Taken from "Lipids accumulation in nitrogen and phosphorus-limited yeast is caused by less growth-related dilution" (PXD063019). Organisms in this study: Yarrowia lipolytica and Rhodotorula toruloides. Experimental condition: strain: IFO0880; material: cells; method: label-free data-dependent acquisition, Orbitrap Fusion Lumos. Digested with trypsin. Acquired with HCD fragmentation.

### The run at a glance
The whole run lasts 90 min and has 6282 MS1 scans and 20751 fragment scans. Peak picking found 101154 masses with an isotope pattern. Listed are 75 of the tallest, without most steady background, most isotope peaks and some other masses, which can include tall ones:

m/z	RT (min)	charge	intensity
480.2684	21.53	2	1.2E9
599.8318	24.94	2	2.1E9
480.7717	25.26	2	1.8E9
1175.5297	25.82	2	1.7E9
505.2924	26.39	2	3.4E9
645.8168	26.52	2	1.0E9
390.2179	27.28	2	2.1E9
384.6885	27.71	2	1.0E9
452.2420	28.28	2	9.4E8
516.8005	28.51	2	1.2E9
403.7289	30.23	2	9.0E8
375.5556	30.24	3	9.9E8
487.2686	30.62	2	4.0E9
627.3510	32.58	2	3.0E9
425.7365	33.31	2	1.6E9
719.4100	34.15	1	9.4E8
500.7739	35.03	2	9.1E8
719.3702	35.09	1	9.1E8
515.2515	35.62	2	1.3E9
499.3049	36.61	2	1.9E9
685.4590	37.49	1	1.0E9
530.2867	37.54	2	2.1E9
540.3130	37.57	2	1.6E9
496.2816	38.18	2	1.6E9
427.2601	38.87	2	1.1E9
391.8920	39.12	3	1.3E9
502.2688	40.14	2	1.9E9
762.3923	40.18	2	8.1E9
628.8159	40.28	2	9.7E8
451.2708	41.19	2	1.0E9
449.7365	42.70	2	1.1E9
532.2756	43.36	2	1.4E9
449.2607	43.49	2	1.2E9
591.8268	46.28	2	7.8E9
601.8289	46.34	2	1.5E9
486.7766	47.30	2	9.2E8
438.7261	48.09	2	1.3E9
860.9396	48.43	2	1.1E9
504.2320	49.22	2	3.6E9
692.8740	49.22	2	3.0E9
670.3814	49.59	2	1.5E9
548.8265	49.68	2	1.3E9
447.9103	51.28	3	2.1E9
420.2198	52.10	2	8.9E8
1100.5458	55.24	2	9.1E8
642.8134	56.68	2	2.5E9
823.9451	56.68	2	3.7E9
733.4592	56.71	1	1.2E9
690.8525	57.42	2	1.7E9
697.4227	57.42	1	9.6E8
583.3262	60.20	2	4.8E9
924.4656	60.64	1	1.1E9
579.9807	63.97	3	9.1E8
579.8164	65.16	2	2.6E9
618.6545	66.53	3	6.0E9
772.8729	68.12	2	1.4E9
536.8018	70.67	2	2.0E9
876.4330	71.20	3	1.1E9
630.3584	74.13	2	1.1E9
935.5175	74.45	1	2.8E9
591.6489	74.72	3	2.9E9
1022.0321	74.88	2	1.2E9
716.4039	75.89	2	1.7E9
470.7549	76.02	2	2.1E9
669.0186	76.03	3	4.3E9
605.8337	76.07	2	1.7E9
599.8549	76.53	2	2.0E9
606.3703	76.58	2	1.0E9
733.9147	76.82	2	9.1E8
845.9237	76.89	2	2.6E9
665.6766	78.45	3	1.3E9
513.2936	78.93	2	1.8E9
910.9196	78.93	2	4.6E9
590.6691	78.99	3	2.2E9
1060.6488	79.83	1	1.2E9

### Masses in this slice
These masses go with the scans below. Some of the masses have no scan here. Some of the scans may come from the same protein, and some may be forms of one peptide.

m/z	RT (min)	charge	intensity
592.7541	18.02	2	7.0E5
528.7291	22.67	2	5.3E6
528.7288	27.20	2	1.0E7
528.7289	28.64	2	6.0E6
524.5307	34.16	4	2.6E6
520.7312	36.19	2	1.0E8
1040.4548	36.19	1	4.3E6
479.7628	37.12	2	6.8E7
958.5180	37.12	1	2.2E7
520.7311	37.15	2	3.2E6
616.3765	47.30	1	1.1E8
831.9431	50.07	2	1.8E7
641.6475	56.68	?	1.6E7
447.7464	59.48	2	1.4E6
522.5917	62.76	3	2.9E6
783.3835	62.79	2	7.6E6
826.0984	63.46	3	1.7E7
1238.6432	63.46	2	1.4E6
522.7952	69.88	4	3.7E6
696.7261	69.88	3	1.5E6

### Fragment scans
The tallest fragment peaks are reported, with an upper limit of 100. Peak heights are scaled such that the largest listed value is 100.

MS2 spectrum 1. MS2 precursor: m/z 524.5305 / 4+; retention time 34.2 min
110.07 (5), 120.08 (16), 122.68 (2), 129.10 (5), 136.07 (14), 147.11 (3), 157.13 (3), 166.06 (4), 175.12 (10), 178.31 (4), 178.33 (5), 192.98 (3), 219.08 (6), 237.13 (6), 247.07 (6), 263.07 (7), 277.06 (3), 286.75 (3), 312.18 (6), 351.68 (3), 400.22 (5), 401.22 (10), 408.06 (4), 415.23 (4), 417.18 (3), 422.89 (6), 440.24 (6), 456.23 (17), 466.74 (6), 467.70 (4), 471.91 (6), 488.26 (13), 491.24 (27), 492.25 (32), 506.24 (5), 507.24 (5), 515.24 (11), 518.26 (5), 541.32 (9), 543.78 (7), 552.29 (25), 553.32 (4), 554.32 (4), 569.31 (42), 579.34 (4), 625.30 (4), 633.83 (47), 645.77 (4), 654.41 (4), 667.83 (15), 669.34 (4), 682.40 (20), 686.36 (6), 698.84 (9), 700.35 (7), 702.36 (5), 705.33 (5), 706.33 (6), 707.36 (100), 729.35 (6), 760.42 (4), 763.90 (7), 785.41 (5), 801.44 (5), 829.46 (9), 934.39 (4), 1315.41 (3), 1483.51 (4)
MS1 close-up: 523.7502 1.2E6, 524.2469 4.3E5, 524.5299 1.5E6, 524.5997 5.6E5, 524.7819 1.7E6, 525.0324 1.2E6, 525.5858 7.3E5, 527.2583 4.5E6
Identified fragments: {"175.12": "y1", "488.26": "y8^2+", "552.29": "y9^2+", "633.83": "y10^2+", "422.89": "y10^3+", "707.36": "y11^2+", "471.91": "y11^3+", "763.90": "y12^2+", "456.23": "b4", "569.31": "b5", "682.40": "b6", "829.46": "b7", "579.34": "y5-NH3", "543.78": "y9-NH3^2+", "625.30": "y10-NH3^2+", "698.84": "y11-NH3^2+", "541.32": "a5", "110.07": "immonium H", "120.08": "immonium F", "136.07": "immonium Y"}
Proposed peptides: {"RNANLLFYQNQHPARPR": "90%"}
From: BY PROTMAP: gi|472586502|gb|EMS24021.1| opioid growth factor receptor-like protein [Rhodosporidium toruloides NP11] gi|647397906|emb|CDR41317.1| RHTO0S06e00650g1_1 [Rhodosporidium toruloides] (FGENESH: predicted gene_2.27, A0A0K3C8P3)

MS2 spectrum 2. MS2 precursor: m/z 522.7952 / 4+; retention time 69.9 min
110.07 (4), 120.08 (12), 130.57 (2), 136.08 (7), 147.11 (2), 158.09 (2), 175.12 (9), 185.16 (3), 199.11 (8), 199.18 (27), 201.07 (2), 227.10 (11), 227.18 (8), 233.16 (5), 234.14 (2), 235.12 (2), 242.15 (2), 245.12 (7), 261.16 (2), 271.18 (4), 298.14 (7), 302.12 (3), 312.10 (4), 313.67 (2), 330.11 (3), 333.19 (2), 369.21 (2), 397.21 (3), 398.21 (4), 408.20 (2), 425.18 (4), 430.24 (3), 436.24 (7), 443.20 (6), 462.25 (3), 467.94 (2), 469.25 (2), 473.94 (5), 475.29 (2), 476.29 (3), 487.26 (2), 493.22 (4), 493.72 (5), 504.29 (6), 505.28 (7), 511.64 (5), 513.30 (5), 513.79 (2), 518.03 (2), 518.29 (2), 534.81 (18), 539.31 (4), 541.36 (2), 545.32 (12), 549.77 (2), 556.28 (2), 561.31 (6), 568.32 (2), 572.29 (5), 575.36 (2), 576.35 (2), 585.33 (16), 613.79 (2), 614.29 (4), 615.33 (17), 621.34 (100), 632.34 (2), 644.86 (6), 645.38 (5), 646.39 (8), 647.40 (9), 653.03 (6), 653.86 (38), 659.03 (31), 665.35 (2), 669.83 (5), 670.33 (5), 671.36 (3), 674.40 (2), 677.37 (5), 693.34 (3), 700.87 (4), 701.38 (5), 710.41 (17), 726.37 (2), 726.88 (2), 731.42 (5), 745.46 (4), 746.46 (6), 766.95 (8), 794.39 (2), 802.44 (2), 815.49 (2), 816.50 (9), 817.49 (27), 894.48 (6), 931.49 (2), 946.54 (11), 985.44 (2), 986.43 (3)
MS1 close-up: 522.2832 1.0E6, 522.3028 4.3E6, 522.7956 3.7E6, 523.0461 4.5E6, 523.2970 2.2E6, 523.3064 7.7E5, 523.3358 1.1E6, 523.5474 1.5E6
Identified fragments: {"175.12": "y1", "541.36": "y4", "271.18": "y4^2+", "534.81": "y9^2+", "585.33": "y10^2+", "653.86": "y11^2+", "436.24": "y11^3+", "710.41": "y12^2+", "473.94": "y12^3+", "766.95": "y13^2+", "511.64": "y13^3+", "545.32": "y14^3+", "931.49": "y15^2+", "621.34": "y15^3+", "659.03": "y16^3+", "227.18": "b2", "556.28": "b4", "158.09": "y1-NH3", "644.86": "y11-H2O^2+", "199.18": "a2", "518.29": "precursor-H2O^4+", "199.11": "TP internal", "227.10": "EP internal", "302.12": "C[Nethylmaleimide]T-CO internal", "312.10": "C[Nethylmaleimide]T-H2O internal", "330.11": "C[Nethylmaleimide]T internal", "425.18": "LC[Nethylmaleimide]T-H2O internal", "443.20": "LC[Nethylmaleimide]T internal", "110.07": "immonium H"}
Proposed peptides: {"LLC[Nethylmaleimide]TLIHTPSTLEPIRR": "99%"}
From: BY PROTMAP: gi|647403067|emb|CDR49241.1| RHTO0S24e01596g1_1 [Rhodosporidium toruloides] (FGENESH: predicted gene_9.455, A0A0K3CJY3)

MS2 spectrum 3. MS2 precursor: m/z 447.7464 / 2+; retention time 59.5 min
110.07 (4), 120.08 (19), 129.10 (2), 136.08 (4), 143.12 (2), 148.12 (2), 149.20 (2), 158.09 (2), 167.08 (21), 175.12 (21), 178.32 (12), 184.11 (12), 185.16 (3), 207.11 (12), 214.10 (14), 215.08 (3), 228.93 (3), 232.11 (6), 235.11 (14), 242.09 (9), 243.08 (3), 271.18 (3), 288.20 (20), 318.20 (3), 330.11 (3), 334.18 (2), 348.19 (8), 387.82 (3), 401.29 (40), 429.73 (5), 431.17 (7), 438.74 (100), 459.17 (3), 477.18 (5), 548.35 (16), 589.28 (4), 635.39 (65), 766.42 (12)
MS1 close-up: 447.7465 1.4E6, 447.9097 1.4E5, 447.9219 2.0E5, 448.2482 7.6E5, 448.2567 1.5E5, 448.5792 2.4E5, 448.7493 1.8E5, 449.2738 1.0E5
Identified fragments: {"175.12": "y1", "288.20": "y2", "401.29": "y3", "548.35": "y4", "635.39": "y5", "318.20": "y5^2+", "766.42": "y6", "158.09": "y1-NH3", "271.18": "y2-NH3", "242.09": "b2-H2O", "243.08": "b2-NH3", "330.11": "b3-NH3", "477.18": "b4-NH3", "589.28": "b5-H2O", "232.11": "a2", "438.74": "precursor-H2O^2+", "207.11": "SF-CO internal", "235.11": "SF internal", "348.19": "SFL internal", "120.08": "immonium F"}
Proposed peptides: {"QMSFLIR": "99%"}
From: BY PROTMAP: gi|647403067|emb|CDR49241.1| RHTO0S24e01596g1_1 [Rhodosporidium toruloides] (FGENESH: predicted gene_9.455, A0A0K3CJY3)

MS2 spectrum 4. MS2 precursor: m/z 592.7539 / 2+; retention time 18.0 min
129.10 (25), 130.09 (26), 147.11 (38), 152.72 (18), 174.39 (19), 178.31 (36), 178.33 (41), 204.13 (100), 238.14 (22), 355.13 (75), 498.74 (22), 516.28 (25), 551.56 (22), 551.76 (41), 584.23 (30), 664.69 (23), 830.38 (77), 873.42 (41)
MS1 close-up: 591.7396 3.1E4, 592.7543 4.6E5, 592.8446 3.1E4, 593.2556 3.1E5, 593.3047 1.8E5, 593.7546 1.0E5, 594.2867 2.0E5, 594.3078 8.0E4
Identified fragments: -
Proposed peptides: not identified

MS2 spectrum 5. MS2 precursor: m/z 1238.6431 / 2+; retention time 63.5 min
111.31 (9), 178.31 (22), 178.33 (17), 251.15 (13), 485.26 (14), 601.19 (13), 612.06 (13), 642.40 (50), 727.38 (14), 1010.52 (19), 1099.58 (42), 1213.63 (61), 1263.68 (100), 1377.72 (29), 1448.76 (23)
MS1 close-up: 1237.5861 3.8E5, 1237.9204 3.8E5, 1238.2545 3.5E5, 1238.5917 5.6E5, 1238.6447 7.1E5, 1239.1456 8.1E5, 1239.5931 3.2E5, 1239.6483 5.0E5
Identified fragments: {"642.40": "y6", "1263.68": "y12", "1377.72": "y13", "1448.76": "y14", "251.15": "b2", "485.26": "b4", "727.38": "b6", "1099.58": "b10", "1213.63": "b11"}
Proposed peptides: {"LHAYLESTLANPPSQPDPAVLSR": "90%"}
From: BY PROTMAP: gi|647403067|emb|CDR49241.1| RHTO0S24e01596g1_1 [Rhodosporidium toruloides] (FGENESH: predicted gene_9.455, A0A0K3CJY3)

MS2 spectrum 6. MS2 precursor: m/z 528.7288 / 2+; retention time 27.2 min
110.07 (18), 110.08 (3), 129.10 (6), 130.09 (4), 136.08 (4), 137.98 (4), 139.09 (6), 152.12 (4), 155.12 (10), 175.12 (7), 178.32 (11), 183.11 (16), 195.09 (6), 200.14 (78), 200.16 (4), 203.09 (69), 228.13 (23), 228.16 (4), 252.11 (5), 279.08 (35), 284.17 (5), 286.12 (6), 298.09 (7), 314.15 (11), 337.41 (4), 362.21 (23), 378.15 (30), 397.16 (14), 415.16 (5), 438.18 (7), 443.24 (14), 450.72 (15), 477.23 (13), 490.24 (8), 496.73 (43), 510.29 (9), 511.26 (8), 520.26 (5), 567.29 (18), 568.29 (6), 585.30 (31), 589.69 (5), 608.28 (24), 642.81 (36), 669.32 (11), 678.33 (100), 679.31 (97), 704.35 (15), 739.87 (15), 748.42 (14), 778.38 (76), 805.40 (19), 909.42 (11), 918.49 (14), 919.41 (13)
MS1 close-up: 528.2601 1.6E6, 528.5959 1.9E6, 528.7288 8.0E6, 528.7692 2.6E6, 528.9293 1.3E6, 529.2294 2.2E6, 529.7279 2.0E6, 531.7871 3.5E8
Identified fragments: {"362.21": "y4", "477.23": "y5", "608.28": "y6", "679.31": "y7", "778.38": "y8", "909.42": "y9", "279.08": "b2", "378.15": "b3", "129.10": "y1-H2O", "130.09": "y1-NH3", "200.14": "y2-H2O", "314.15": "b3-CH4SO", "496.73": "precursor-CH4SO^2+"}
Proposed peptides: {"M[Oxidation]MVAMDSGAK": "90%", "MM[Oxidation]VAMDSGAK": "10%"}
These differ only in where the modification sits.
From: Histidine biosynthesis trifunctional protein (AAT19DRAFT_11646, A0A2S9ZW91)

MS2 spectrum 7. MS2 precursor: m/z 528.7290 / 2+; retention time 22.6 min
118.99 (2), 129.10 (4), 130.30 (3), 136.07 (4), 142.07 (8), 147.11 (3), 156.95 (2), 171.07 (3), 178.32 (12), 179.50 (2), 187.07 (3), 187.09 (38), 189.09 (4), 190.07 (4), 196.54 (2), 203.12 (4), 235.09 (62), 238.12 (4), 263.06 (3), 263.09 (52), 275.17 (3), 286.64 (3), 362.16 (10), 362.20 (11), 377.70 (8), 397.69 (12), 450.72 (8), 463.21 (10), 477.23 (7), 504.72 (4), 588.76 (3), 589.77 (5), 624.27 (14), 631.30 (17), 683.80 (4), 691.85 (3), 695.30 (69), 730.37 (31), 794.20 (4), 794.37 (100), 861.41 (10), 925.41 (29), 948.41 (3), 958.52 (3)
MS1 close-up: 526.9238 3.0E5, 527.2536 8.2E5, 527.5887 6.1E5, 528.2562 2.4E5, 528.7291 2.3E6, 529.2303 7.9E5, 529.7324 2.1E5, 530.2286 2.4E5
Identified fragments: {"147.11": "y1", "275.17": "y3", "362.20": "y4", "477.23": "y5", "624.27": "y6", "695.30": "y7", "794.37": "y8", "397.69": "y8^2+", "925.41": "y9", "463.21": "y9^2+", "263.09": "b2", "362.16": "b3", "129.10": "y1-H2O", "631.30": "y7-CH4SO", "730.37": "y8-CH4SO", "861.41": "y9-CH4SO", "235.09": "a2"}
Proposed peptides: {"MMVAM[Oxidation]DSGAK": "99%"}
From: Histidine biosynthesis trifunctional protein (AAT19DRAFT_11646, A0A2S9ZW91)

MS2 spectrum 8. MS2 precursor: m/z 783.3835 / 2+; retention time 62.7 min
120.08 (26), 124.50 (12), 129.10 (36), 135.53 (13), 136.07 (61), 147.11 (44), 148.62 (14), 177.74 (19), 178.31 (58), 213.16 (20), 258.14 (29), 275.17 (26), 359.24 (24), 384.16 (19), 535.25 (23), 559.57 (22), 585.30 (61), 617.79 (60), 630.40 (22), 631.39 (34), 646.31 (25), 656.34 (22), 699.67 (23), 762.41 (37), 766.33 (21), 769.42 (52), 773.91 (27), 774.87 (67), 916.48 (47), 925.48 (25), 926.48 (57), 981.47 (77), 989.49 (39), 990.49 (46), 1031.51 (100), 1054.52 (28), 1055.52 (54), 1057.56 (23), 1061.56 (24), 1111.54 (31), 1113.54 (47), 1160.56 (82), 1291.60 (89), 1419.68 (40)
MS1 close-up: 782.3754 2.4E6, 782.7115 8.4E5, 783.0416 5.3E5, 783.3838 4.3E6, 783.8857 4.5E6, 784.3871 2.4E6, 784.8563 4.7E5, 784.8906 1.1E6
Identified fragments: {"147.11": "y1", "275.17": "y2", "535.25": "y4", "981.47": "y8", "585.30": "b5", "656.34": "b6", "769.42": "b7", "916.48": "b8", "1031.51": "b9", "1160.56": "b10", "1291.60": "b11", "646.31": "b11^2+", "1419.68": "b12", "129.10": "y1-H2O", "258.14": "y2-NH3", "774.87": "precursor-NH3^2+", "120.08": "immonium F"}
Proposed peptides: {"RLEADALFDEMQK": "99%"}
From: BY PROTMAP: gi|342319080|gb|EGU11031.1| putative Microtubule-associated protein [Rhodotorula glutinis ATCC 204091] (FGENESH: predicted gene_3.180, A0A0K3CAH9)
Looks chimeric with: YRVETLYEGPM[Oxidation]DDESAIAIR (3+), giving y3 359.24, b7 925.48, y9 989.49, b8 1054.52, b9 1111.54

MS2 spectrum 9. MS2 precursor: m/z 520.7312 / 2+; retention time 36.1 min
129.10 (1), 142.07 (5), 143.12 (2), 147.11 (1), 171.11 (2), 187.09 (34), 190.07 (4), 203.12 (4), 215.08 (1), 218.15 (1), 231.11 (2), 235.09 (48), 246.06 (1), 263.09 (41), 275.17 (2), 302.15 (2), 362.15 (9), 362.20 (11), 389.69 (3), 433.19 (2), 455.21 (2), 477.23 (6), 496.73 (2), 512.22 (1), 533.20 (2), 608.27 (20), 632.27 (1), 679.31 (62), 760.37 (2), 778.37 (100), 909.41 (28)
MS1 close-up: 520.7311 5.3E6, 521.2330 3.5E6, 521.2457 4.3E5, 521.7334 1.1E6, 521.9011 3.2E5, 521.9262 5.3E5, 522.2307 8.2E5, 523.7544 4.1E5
Compared with scan 6, the neutral mass is about 16.00 Da lighter. Shared peaks include that scan's y4, y5, y6, y7, y8 and y9. Shifted by that mass: that scan's b2 to 263.09, b3 to 362.15.
Identified fragments: {"147.11": "y1", "218.15": "y2", "275.17": "y3", "362.20": "y4", "477.23": "y5", "608.27": "y6", "679.31": "y7", "778.37": "y8", "389.69": "y8^2+", "909.41": "y9", "455.21": "y9^2+", "263.09": "b2", "362.15": "b3", "433.19": "b4", "129.10": "y1-H2O", "760.37": "y8-H2O", "235.09": "a2", "512.22": "precursor-NH3^2+", "143.12": "VA-CO internal", "171.11": "VA internal", "203.12": "MV-CO internal", "231.11": "MV internal", "302.15": "MVA internal"}
Proposed peptides: {"MMVAMDSGAK": "99%"}
From: Histidine biosynthesis trifunctional protein (AAT19DRAFT_11646, A0A2S9ZW91)

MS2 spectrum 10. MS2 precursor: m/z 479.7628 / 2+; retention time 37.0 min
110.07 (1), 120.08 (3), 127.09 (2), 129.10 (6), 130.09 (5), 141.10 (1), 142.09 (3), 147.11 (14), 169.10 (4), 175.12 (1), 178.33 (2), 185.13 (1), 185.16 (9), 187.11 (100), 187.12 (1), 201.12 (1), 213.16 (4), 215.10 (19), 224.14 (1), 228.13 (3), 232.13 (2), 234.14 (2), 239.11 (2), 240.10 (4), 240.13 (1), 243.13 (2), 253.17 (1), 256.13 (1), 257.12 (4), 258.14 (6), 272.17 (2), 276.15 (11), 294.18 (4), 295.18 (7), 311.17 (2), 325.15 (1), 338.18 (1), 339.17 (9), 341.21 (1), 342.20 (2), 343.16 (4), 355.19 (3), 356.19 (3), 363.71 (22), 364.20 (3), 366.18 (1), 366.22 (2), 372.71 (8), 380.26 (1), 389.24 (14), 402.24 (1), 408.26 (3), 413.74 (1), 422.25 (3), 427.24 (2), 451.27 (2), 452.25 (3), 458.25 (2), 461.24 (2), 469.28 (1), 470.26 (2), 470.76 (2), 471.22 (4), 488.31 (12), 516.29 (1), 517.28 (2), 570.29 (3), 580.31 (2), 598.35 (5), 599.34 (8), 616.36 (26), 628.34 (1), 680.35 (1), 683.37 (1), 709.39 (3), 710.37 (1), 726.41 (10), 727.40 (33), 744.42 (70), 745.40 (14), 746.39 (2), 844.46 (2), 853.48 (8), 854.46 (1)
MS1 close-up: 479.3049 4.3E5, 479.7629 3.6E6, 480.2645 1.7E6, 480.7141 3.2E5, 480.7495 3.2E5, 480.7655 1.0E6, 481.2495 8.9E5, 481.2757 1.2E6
Identified fragments: {"147.11": "y1", "276.15": "y2", "389.24": "y3", "488.31": "y4", "616.36": "y5", "744.42": "y6", "372.71": "y6^2+", "422.25": "y7^2+", "215.10": "b2", "343.16": "b3", "471.22": "b4", "570.29": "b5", "683.37": "b6", "129.10": "y1-H2O", "130.09": "y1-NH3", "258.14": "y2-H2O", "599.34": "y5-NH3", "726.41": "y6-H2O", "727.40": "y6-NH3", "363.71": "y6-H2O^2+", "364.20": "y6-NH3^2+", "413.74": "y7-NH3^2+", "325.15": "b3-H2O", "187.11": "a2", "470.76": "precursor-H2O^2+", "185.16": "VL-CO internal", "213.16": "VL internal", "228.13": "VQ internal", "243.13": "LE internal", "257.12": "QQ internal", "342.20": "VLE internal", "356.19": "VQQ internal", "469.28": "QQVL internal"}
Proposed peptides: {"DVQQVLEK": "99%"}
From: Histidine biosynthesis trifunctional protein (AAT19DRAFT_11646, A0A2S9ZW91)

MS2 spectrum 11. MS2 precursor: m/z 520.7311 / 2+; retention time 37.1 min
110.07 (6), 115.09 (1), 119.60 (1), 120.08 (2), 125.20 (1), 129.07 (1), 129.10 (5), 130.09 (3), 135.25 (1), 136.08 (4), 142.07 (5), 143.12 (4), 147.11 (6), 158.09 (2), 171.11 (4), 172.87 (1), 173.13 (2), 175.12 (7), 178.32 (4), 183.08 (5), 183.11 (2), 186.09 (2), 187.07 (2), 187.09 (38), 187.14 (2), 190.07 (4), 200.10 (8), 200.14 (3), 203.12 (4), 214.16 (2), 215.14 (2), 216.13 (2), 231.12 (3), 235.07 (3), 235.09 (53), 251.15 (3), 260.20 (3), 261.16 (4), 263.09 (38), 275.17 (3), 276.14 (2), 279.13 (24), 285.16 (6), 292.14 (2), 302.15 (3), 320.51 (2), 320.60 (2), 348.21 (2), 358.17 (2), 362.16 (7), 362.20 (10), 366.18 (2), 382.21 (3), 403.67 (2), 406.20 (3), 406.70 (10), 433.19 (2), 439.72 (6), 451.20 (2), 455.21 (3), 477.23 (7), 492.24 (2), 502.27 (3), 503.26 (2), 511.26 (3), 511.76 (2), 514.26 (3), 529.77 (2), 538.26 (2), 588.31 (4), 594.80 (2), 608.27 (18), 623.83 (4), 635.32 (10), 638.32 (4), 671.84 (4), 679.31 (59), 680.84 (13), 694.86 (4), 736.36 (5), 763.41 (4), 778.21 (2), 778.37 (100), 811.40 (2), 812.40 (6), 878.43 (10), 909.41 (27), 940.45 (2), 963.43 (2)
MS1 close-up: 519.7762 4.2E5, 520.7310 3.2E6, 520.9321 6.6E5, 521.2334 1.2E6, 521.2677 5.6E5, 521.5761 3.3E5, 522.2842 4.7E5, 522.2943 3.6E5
The same precursor as scan 9. Recurring here: that scan's y3, y4, y5, y6, y7, y8, y9 and y9^2+.
Identified fragments: {"147.11": "y1", "275.17": "y3", "362.20": "y4", "477.23": "y5", "608.27": "y6", "679.31": "y7", "778.37": "y8", "909.41": "y9", "455.21": "y9^2+", "263.09": "b2", "362.16": "b3", "433.19": "b4", "129.10": "y1-H2O", "130.09": "y1-NH3", "200.14": "y2-H2O", "235.09": "a2", "129.07": "GA internal", "143.12": "VA-CO internal", "171.11": "VA internal", "203.12": "MV-CO internal", "231.12": "MV internal", "302.15": "MVA internal"}
Proposed peptides: {"MMVAMDSGAK": "99%"}
From: Histidine biosynthesis trifunctional protein (AAT19DRAFT_11646, A0A2S9ZW91)

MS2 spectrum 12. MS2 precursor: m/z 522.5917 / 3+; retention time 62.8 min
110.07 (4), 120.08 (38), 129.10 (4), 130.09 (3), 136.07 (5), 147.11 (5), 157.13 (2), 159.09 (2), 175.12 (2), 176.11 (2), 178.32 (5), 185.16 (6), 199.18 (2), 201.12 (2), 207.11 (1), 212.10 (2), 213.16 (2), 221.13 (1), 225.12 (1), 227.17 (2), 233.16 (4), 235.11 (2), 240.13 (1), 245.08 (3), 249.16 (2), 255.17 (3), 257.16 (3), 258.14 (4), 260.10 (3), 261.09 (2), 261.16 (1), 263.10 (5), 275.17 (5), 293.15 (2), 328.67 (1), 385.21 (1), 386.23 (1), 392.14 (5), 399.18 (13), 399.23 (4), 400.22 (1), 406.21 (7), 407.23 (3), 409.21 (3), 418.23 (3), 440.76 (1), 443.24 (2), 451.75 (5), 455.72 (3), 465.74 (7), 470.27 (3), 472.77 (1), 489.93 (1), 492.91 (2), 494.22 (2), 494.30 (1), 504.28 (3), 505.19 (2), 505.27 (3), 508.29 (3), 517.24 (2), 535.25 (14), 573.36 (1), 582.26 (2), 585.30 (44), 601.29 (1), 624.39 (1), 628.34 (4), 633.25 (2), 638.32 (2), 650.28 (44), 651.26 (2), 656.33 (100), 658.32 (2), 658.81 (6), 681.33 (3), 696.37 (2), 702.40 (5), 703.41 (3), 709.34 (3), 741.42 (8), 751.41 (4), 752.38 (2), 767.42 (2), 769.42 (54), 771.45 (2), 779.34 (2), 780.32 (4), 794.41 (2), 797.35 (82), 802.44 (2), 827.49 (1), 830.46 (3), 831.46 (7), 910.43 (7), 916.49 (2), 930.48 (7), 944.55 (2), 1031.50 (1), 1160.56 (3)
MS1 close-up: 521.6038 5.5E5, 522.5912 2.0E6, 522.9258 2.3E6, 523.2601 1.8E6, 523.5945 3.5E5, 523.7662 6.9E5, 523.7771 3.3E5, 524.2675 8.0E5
Same neutral mass as scan 8, in a different charge state and at about the same time. The peaks in common include scan 8's b6, b7, b8, b9, b10, y1, y2 and y4.
Identified fragments: {"147.11": "y1", "275.17": "y2", "406.21": "y3", "535.25": "y4", "650.28": "y5", "797.35": "y6", "399.18": "y6^2+", "910.43": "y7", "455.72": "y7^2+", "399.23": "b3", "470.27": "b4", "585.30": "b5", "293.15": "b5^2+", "656.33": "b6", "328.67": "b6^2+", "769.42": "b7", "385.21": "b7^2+", "916.49": "b8", "1031.50": "b9", "1160.56": "b10", "129.10": "y1-H2O", "130.09": "y1-NH3", "257.16": "y2-H2O", "258.14": "y2-NH3", "517.24": "y4-H2O", "633.25": "y5-NH3", "779.34": "y6-H2O", "780.32": "y6-NH3", "638.32": "b6-H2O", "751.41": "b7-H2O", "628.34": "a6", "741.42": "a7", "233.16": "LF-CO internal", "235.11": "FD-CO internal", "245.08": "DE internal", "260.10": "MQ internal", "261.09": "EM internal", "261.16": "LF internal", "263.10": "FD internal", "392.14": "FDE internal", "120.08": "immonium F"}
Proposed peptides: {"RLEADALFDEMQK": "99%"}
From: BY PROTMAP: gi|342319080|gb|EGU11031.1| putative Microtubule-associated protein [Rhodotorula glutinis ATCC 204091] (FGENESH: predicted gene_3.180, A0A0K3CAH9)

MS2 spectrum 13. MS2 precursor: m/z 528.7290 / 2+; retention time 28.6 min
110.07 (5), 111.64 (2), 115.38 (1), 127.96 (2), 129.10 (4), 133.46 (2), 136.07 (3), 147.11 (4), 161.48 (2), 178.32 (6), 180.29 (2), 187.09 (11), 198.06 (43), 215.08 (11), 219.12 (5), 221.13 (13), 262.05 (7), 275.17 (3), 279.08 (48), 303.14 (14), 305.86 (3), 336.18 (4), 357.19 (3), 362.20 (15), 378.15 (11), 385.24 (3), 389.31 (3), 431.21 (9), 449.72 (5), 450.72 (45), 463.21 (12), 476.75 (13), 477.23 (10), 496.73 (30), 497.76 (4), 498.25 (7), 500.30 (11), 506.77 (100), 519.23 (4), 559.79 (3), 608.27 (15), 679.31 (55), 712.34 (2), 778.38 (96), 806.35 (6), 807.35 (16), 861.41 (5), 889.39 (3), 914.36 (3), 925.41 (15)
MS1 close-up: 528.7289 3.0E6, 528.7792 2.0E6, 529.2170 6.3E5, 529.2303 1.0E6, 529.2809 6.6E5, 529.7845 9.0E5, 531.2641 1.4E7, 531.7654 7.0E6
Same precursor as scan 7, but 6 min later. A modification may sit on another residue here, which would move the fragments between the two sites. Shared peaks include scan 7's y1, y3, y4, y5, y9 and y9^2+.
Identified fragments: {"147.11": "y1", "275.17": "y3", "362.20": "y4", "477.23": "y5", "608.27": "y6", "679.31": "y7", "778.38": "y8", "925.41": "y9", "463.21": "y9^2+", "279.08": "b2", "378.15": "b3", "129.10": "y1-H2O", "861.41": "y9-CH4SO", "431.21": "y9-CH4SO^2+", "215.08": "b2-CH4SO", "496.73": "precursor-CH4SO^2+"}
Proposed peptides: {"MM[Oxidation]VAMDSGAK": "99%"}
From: Histidine biosynthesis trifunctional protein (AAT19DRAFT_11646, A0A2S9ZW91)

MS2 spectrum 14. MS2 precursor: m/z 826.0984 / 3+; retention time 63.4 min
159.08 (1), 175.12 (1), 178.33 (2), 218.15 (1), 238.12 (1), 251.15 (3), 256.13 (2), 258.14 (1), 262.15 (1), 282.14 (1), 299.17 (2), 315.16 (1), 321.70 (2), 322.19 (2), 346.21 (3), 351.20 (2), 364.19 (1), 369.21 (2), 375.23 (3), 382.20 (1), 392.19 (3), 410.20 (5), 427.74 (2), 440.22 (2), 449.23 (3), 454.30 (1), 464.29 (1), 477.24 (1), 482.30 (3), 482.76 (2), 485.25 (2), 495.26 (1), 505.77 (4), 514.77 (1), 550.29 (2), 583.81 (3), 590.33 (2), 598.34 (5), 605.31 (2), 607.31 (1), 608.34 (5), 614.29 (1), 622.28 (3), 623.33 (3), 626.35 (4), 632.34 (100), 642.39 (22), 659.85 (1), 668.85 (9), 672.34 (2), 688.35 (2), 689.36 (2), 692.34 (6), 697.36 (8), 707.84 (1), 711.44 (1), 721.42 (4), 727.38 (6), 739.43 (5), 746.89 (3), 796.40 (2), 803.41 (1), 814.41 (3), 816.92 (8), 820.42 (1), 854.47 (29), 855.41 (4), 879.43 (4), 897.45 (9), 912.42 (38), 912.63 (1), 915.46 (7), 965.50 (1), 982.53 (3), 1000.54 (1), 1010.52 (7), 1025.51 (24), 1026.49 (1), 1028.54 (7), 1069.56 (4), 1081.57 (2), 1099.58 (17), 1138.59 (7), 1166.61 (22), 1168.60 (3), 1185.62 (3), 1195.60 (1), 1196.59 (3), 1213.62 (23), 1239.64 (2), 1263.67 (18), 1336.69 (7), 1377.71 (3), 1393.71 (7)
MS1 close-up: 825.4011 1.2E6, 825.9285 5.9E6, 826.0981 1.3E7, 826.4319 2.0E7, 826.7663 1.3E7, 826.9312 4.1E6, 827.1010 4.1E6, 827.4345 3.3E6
The same neutral mass as scan 5, in a different charge state and at about the same time. The peaks in common include scan 5's b2, b4, b6, b10, b11, y6, y12 and y13.
Identified fragments: {"175.12": "y1", "262.15": "y2", "375.23": "y3", "642.39": "y6", "321.70": "y6^2+", "854.47": "y8", "427.74": "y8^2+", "982.53": "y9", "1069.56": "y10", "1166.61": "y11", "583.81": "y11^2+", "1263.67": "y12", "632.34": "y12^2+", "1377.71": "y13", "689.36": "y13^2+", "251.15": "b2", "322.19": "b3", "485.25": "b4", "598.34": "b5", "727.38": "b6", "364.19": "b6^2+", "814.41": "b7", "915.46": "b8", "1028.54": "b9", "514.77": "b9^2+", "1099.58": "b10", "550.29": "b10^2+", "1213.62": "b11", "607.31": "b11^2+", "965.50": "y9-NH3", "482.76": "y9-H2O^2+", "623.33": "y12-H2O^2+", "796.40": "b7-H2O", "897.45": "b8-H2O", "449.23": "b8-H2O^2+", "1010.52": "b9-H2O", "505.77": "b9-H2O^2+", "1081.57": "b10-H2O", "1195.60": "b11-H2O", "1196.59": "b11-NH3", "1000.54": "a9", "1185.62": "a11", "820.42": "precursor-NH3^3+", "282.14": "PPS internal", "299.17": "LAN internal", "410.20": "PPSQ internal", "477.24": "AYLE internal", "622.28": "PPSQPD internal"}
Proposed peptides: {"LHAYLESTLANPPSQPDPAVLSR": "99%"}
From: BY PROTMAP: gi|647403067|emb|CDR49241.1| RHTO0S24e01596g1_1 [Rhodosporidium toruloides] (FGENESH: predicted gene_9.455, A0A0K3CJY3)

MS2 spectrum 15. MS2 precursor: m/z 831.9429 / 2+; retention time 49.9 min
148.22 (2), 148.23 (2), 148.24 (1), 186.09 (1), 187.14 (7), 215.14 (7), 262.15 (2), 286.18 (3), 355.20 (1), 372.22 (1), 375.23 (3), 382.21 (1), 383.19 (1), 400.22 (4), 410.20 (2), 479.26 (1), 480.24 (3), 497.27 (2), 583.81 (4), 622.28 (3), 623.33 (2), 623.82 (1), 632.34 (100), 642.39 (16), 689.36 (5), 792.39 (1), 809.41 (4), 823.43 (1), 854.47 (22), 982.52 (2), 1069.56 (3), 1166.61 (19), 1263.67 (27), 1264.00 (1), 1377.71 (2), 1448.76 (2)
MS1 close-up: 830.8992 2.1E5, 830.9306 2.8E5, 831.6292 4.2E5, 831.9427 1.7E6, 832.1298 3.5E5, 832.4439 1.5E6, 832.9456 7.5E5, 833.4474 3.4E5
Compared with scan 5, this peptide measures about 813.40 Da lighter. Recurring here: scan 5's y6, y12, y13 and y14. Shifted by that mass: scan 5's b10 to 286.18 (b3 here), b11 to 400.22 (b4 here).
Identified fragments: {"262.15": "y2", "375.23": "y3", "642.39": "y6", "854.47": "y8", "982.52": "y9", "1069.56": "y10", "1166.61": "y11", "583.81": "y11^2+", "1263.67": "y12", "632.34": "y12^2+", "1377.71": "y13", "689.36": "y13^2+", "1448.76": "y14", "215.14": "b2", "286.18": "b3", "400.22": "b4", "497.27": "b5", "809.41": "b8", "623.33": "y12-H2O^2+", "623.82": "y12-NH3^2+", "382.21": "b4-H2O", "383.19": "b4-NH3", "479.26": "b5-H2O", "480.24": "b5-NH3", "792.39": "b8-NH3", "187.14": "a2", "372.22": "a4", "823.43": "precursor-NH3^2+", "186.09": "AN internal", "410.20": "PPSQ internal", "622.28": "PPSQPD internal"}
Proposed peptides: {"TLANPPSQPDPAVLSR": "99%"}
From: BY PROTMAP: gi|647403067|emb|CDR49241.1| RHTO0S24e01596g1_1 [Rhodosporidium toruloides] (FGENESH: predicted gene_9.455, A0A0K3CJY3)

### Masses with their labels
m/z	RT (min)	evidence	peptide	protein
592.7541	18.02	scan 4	no label	-
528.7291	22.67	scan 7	MMVAM[Oxidation]DSGAK	Histidine biosynthesis trifunctional protein (A0A2S9ZW91)
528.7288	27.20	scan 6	M[Oxidation]MVAMDSGAK (site uncertain)	Histidine biosynthesis trifunctional protein (A0A2S9ZW91)
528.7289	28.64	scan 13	MM[Oxidation]VAMDSGAK	Histidine biosynthesis trifunctional protein (A0A2S9ZW91)
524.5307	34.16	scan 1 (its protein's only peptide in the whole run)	RNANLLFYQNQHPARPR	BY PROTMAP: gi|472586502|gb|EMS24021.1| opioid growth factor receptor-like protein [Rhodosporidium toruloides NP11] gi|647397906|emb|CDR41317.1| RHTO0S06e00650g1_1 [Rhodosporidium toruloides] (A0A0K3C8P3) (rests on one peptide)
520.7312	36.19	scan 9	MMVAMDSGAK	Histidine biosynthesis trifunctional protein (A0A2S9ZW91)
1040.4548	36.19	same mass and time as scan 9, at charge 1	MMVAMDSGAK	Histidine biosynthesis trifunctional protein (A0A2S9ZW91)
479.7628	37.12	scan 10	DVQQVLEK	Histidine biosynthesis trifunctional protein (A0A2S9ZW91)
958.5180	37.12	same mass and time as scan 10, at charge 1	DVQQVLEK	Histidine biosynthesis trifunctional protein (A0A2S9ZW91)
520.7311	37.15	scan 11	MMVAMDSGAK	Histidine biosynthesis trifunctional protein (A0A2S9ZW91)
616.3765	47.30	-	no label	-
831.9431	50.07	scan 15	TLANPPSQPDPAVLSR	BY PROTMAP: gi|647403067|emb|CDR49241.1| RHTO0S24e01596g1_1 [Rhodosporidium toruloides] (A0A0K3CJY3)
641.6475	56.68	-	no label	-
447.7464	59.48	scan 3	QMSFLIR	BY PROTMAP: gi|647403067|emb|CDR49241.1| RHTO0S24e01596g1_1 [Rhodosporidium toruloides] (A0A0K3CJY3)
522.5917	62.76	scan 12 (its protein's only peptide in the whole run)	RLEADALFDEMQK	BY PROTMAP: gi|342319080|gb|EGU11031.1| putative Microtubule-associated protein [Rhodotorula glutinis ATCC 204091] (A0A0K3CAH9) (rests on one peptide)
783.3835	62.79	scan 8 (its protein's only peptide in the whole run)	RLEADALFDEMQK	BY PROTMAP: gi|342319080|gb|EGU11031.1| putative Microtubule-associated protein [Rhodotorula glutinis ATCC 204091] (A0A0K3CAH9) (rests on one peptide)
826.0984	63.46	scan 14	LHAYLESTLANPPSQPDPAVLSR	BY PROTMAP: gi|647403067|emb|CDR49241.1| RHTO0S24e01596g1_1 [Rhodosporidium toruloides] (A0A0K3CJY3)
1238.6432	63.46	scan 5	LHAYLESTLANPPSQPDPAVLSR	BY PROTMAP: gi|647403067|emb|CDR49241.1| RHTO0S24e01596g1_1 [Rhodosporidium toruloides] (A0A0K3CJY3)
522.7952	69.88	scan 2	LLC[Nethylmaleimide]TLIHTPSTLEPIRR	BY PROTMAP: gi|647403067|emb|CDR49241.1| RHTO0S24e01596g1_1 [Rhodosporidium toruloides] (A0A0K3CJY3)
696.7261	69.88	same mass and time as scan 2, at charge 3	LLC[Nethylmaleimide]TLIHTPSTLEPIRR	BY PROTMAP: gi|647403067|emb|CDR49241.1| RHTO0S24e01596g1_1 [Rhodosporidium toruloides] (A0A0K3CJY3)

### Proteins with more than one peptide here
- Scans 2, 3, 5, 14 and 15: 4 peptides of BY PROTMAP: gi|647403067|emb|CDR49241.1| RHTO0S24e01596g1_1 [Rhodosporidium toruloides] (FGENESH: predicted gene_9.455, A0A0K3CJY3). These scans cover residues 7-29, 756-772 and 1665-1671 of its 2101 residues.
- Scans 6, 7, 9, 10, 11 and 13: 2 peptides of Histidine biosynthesis trifunctional protein (AAT19DRAFT_11646, A0A2S9ZW91). These scans cover residues 373-380 and 659-668 of its 878 residues.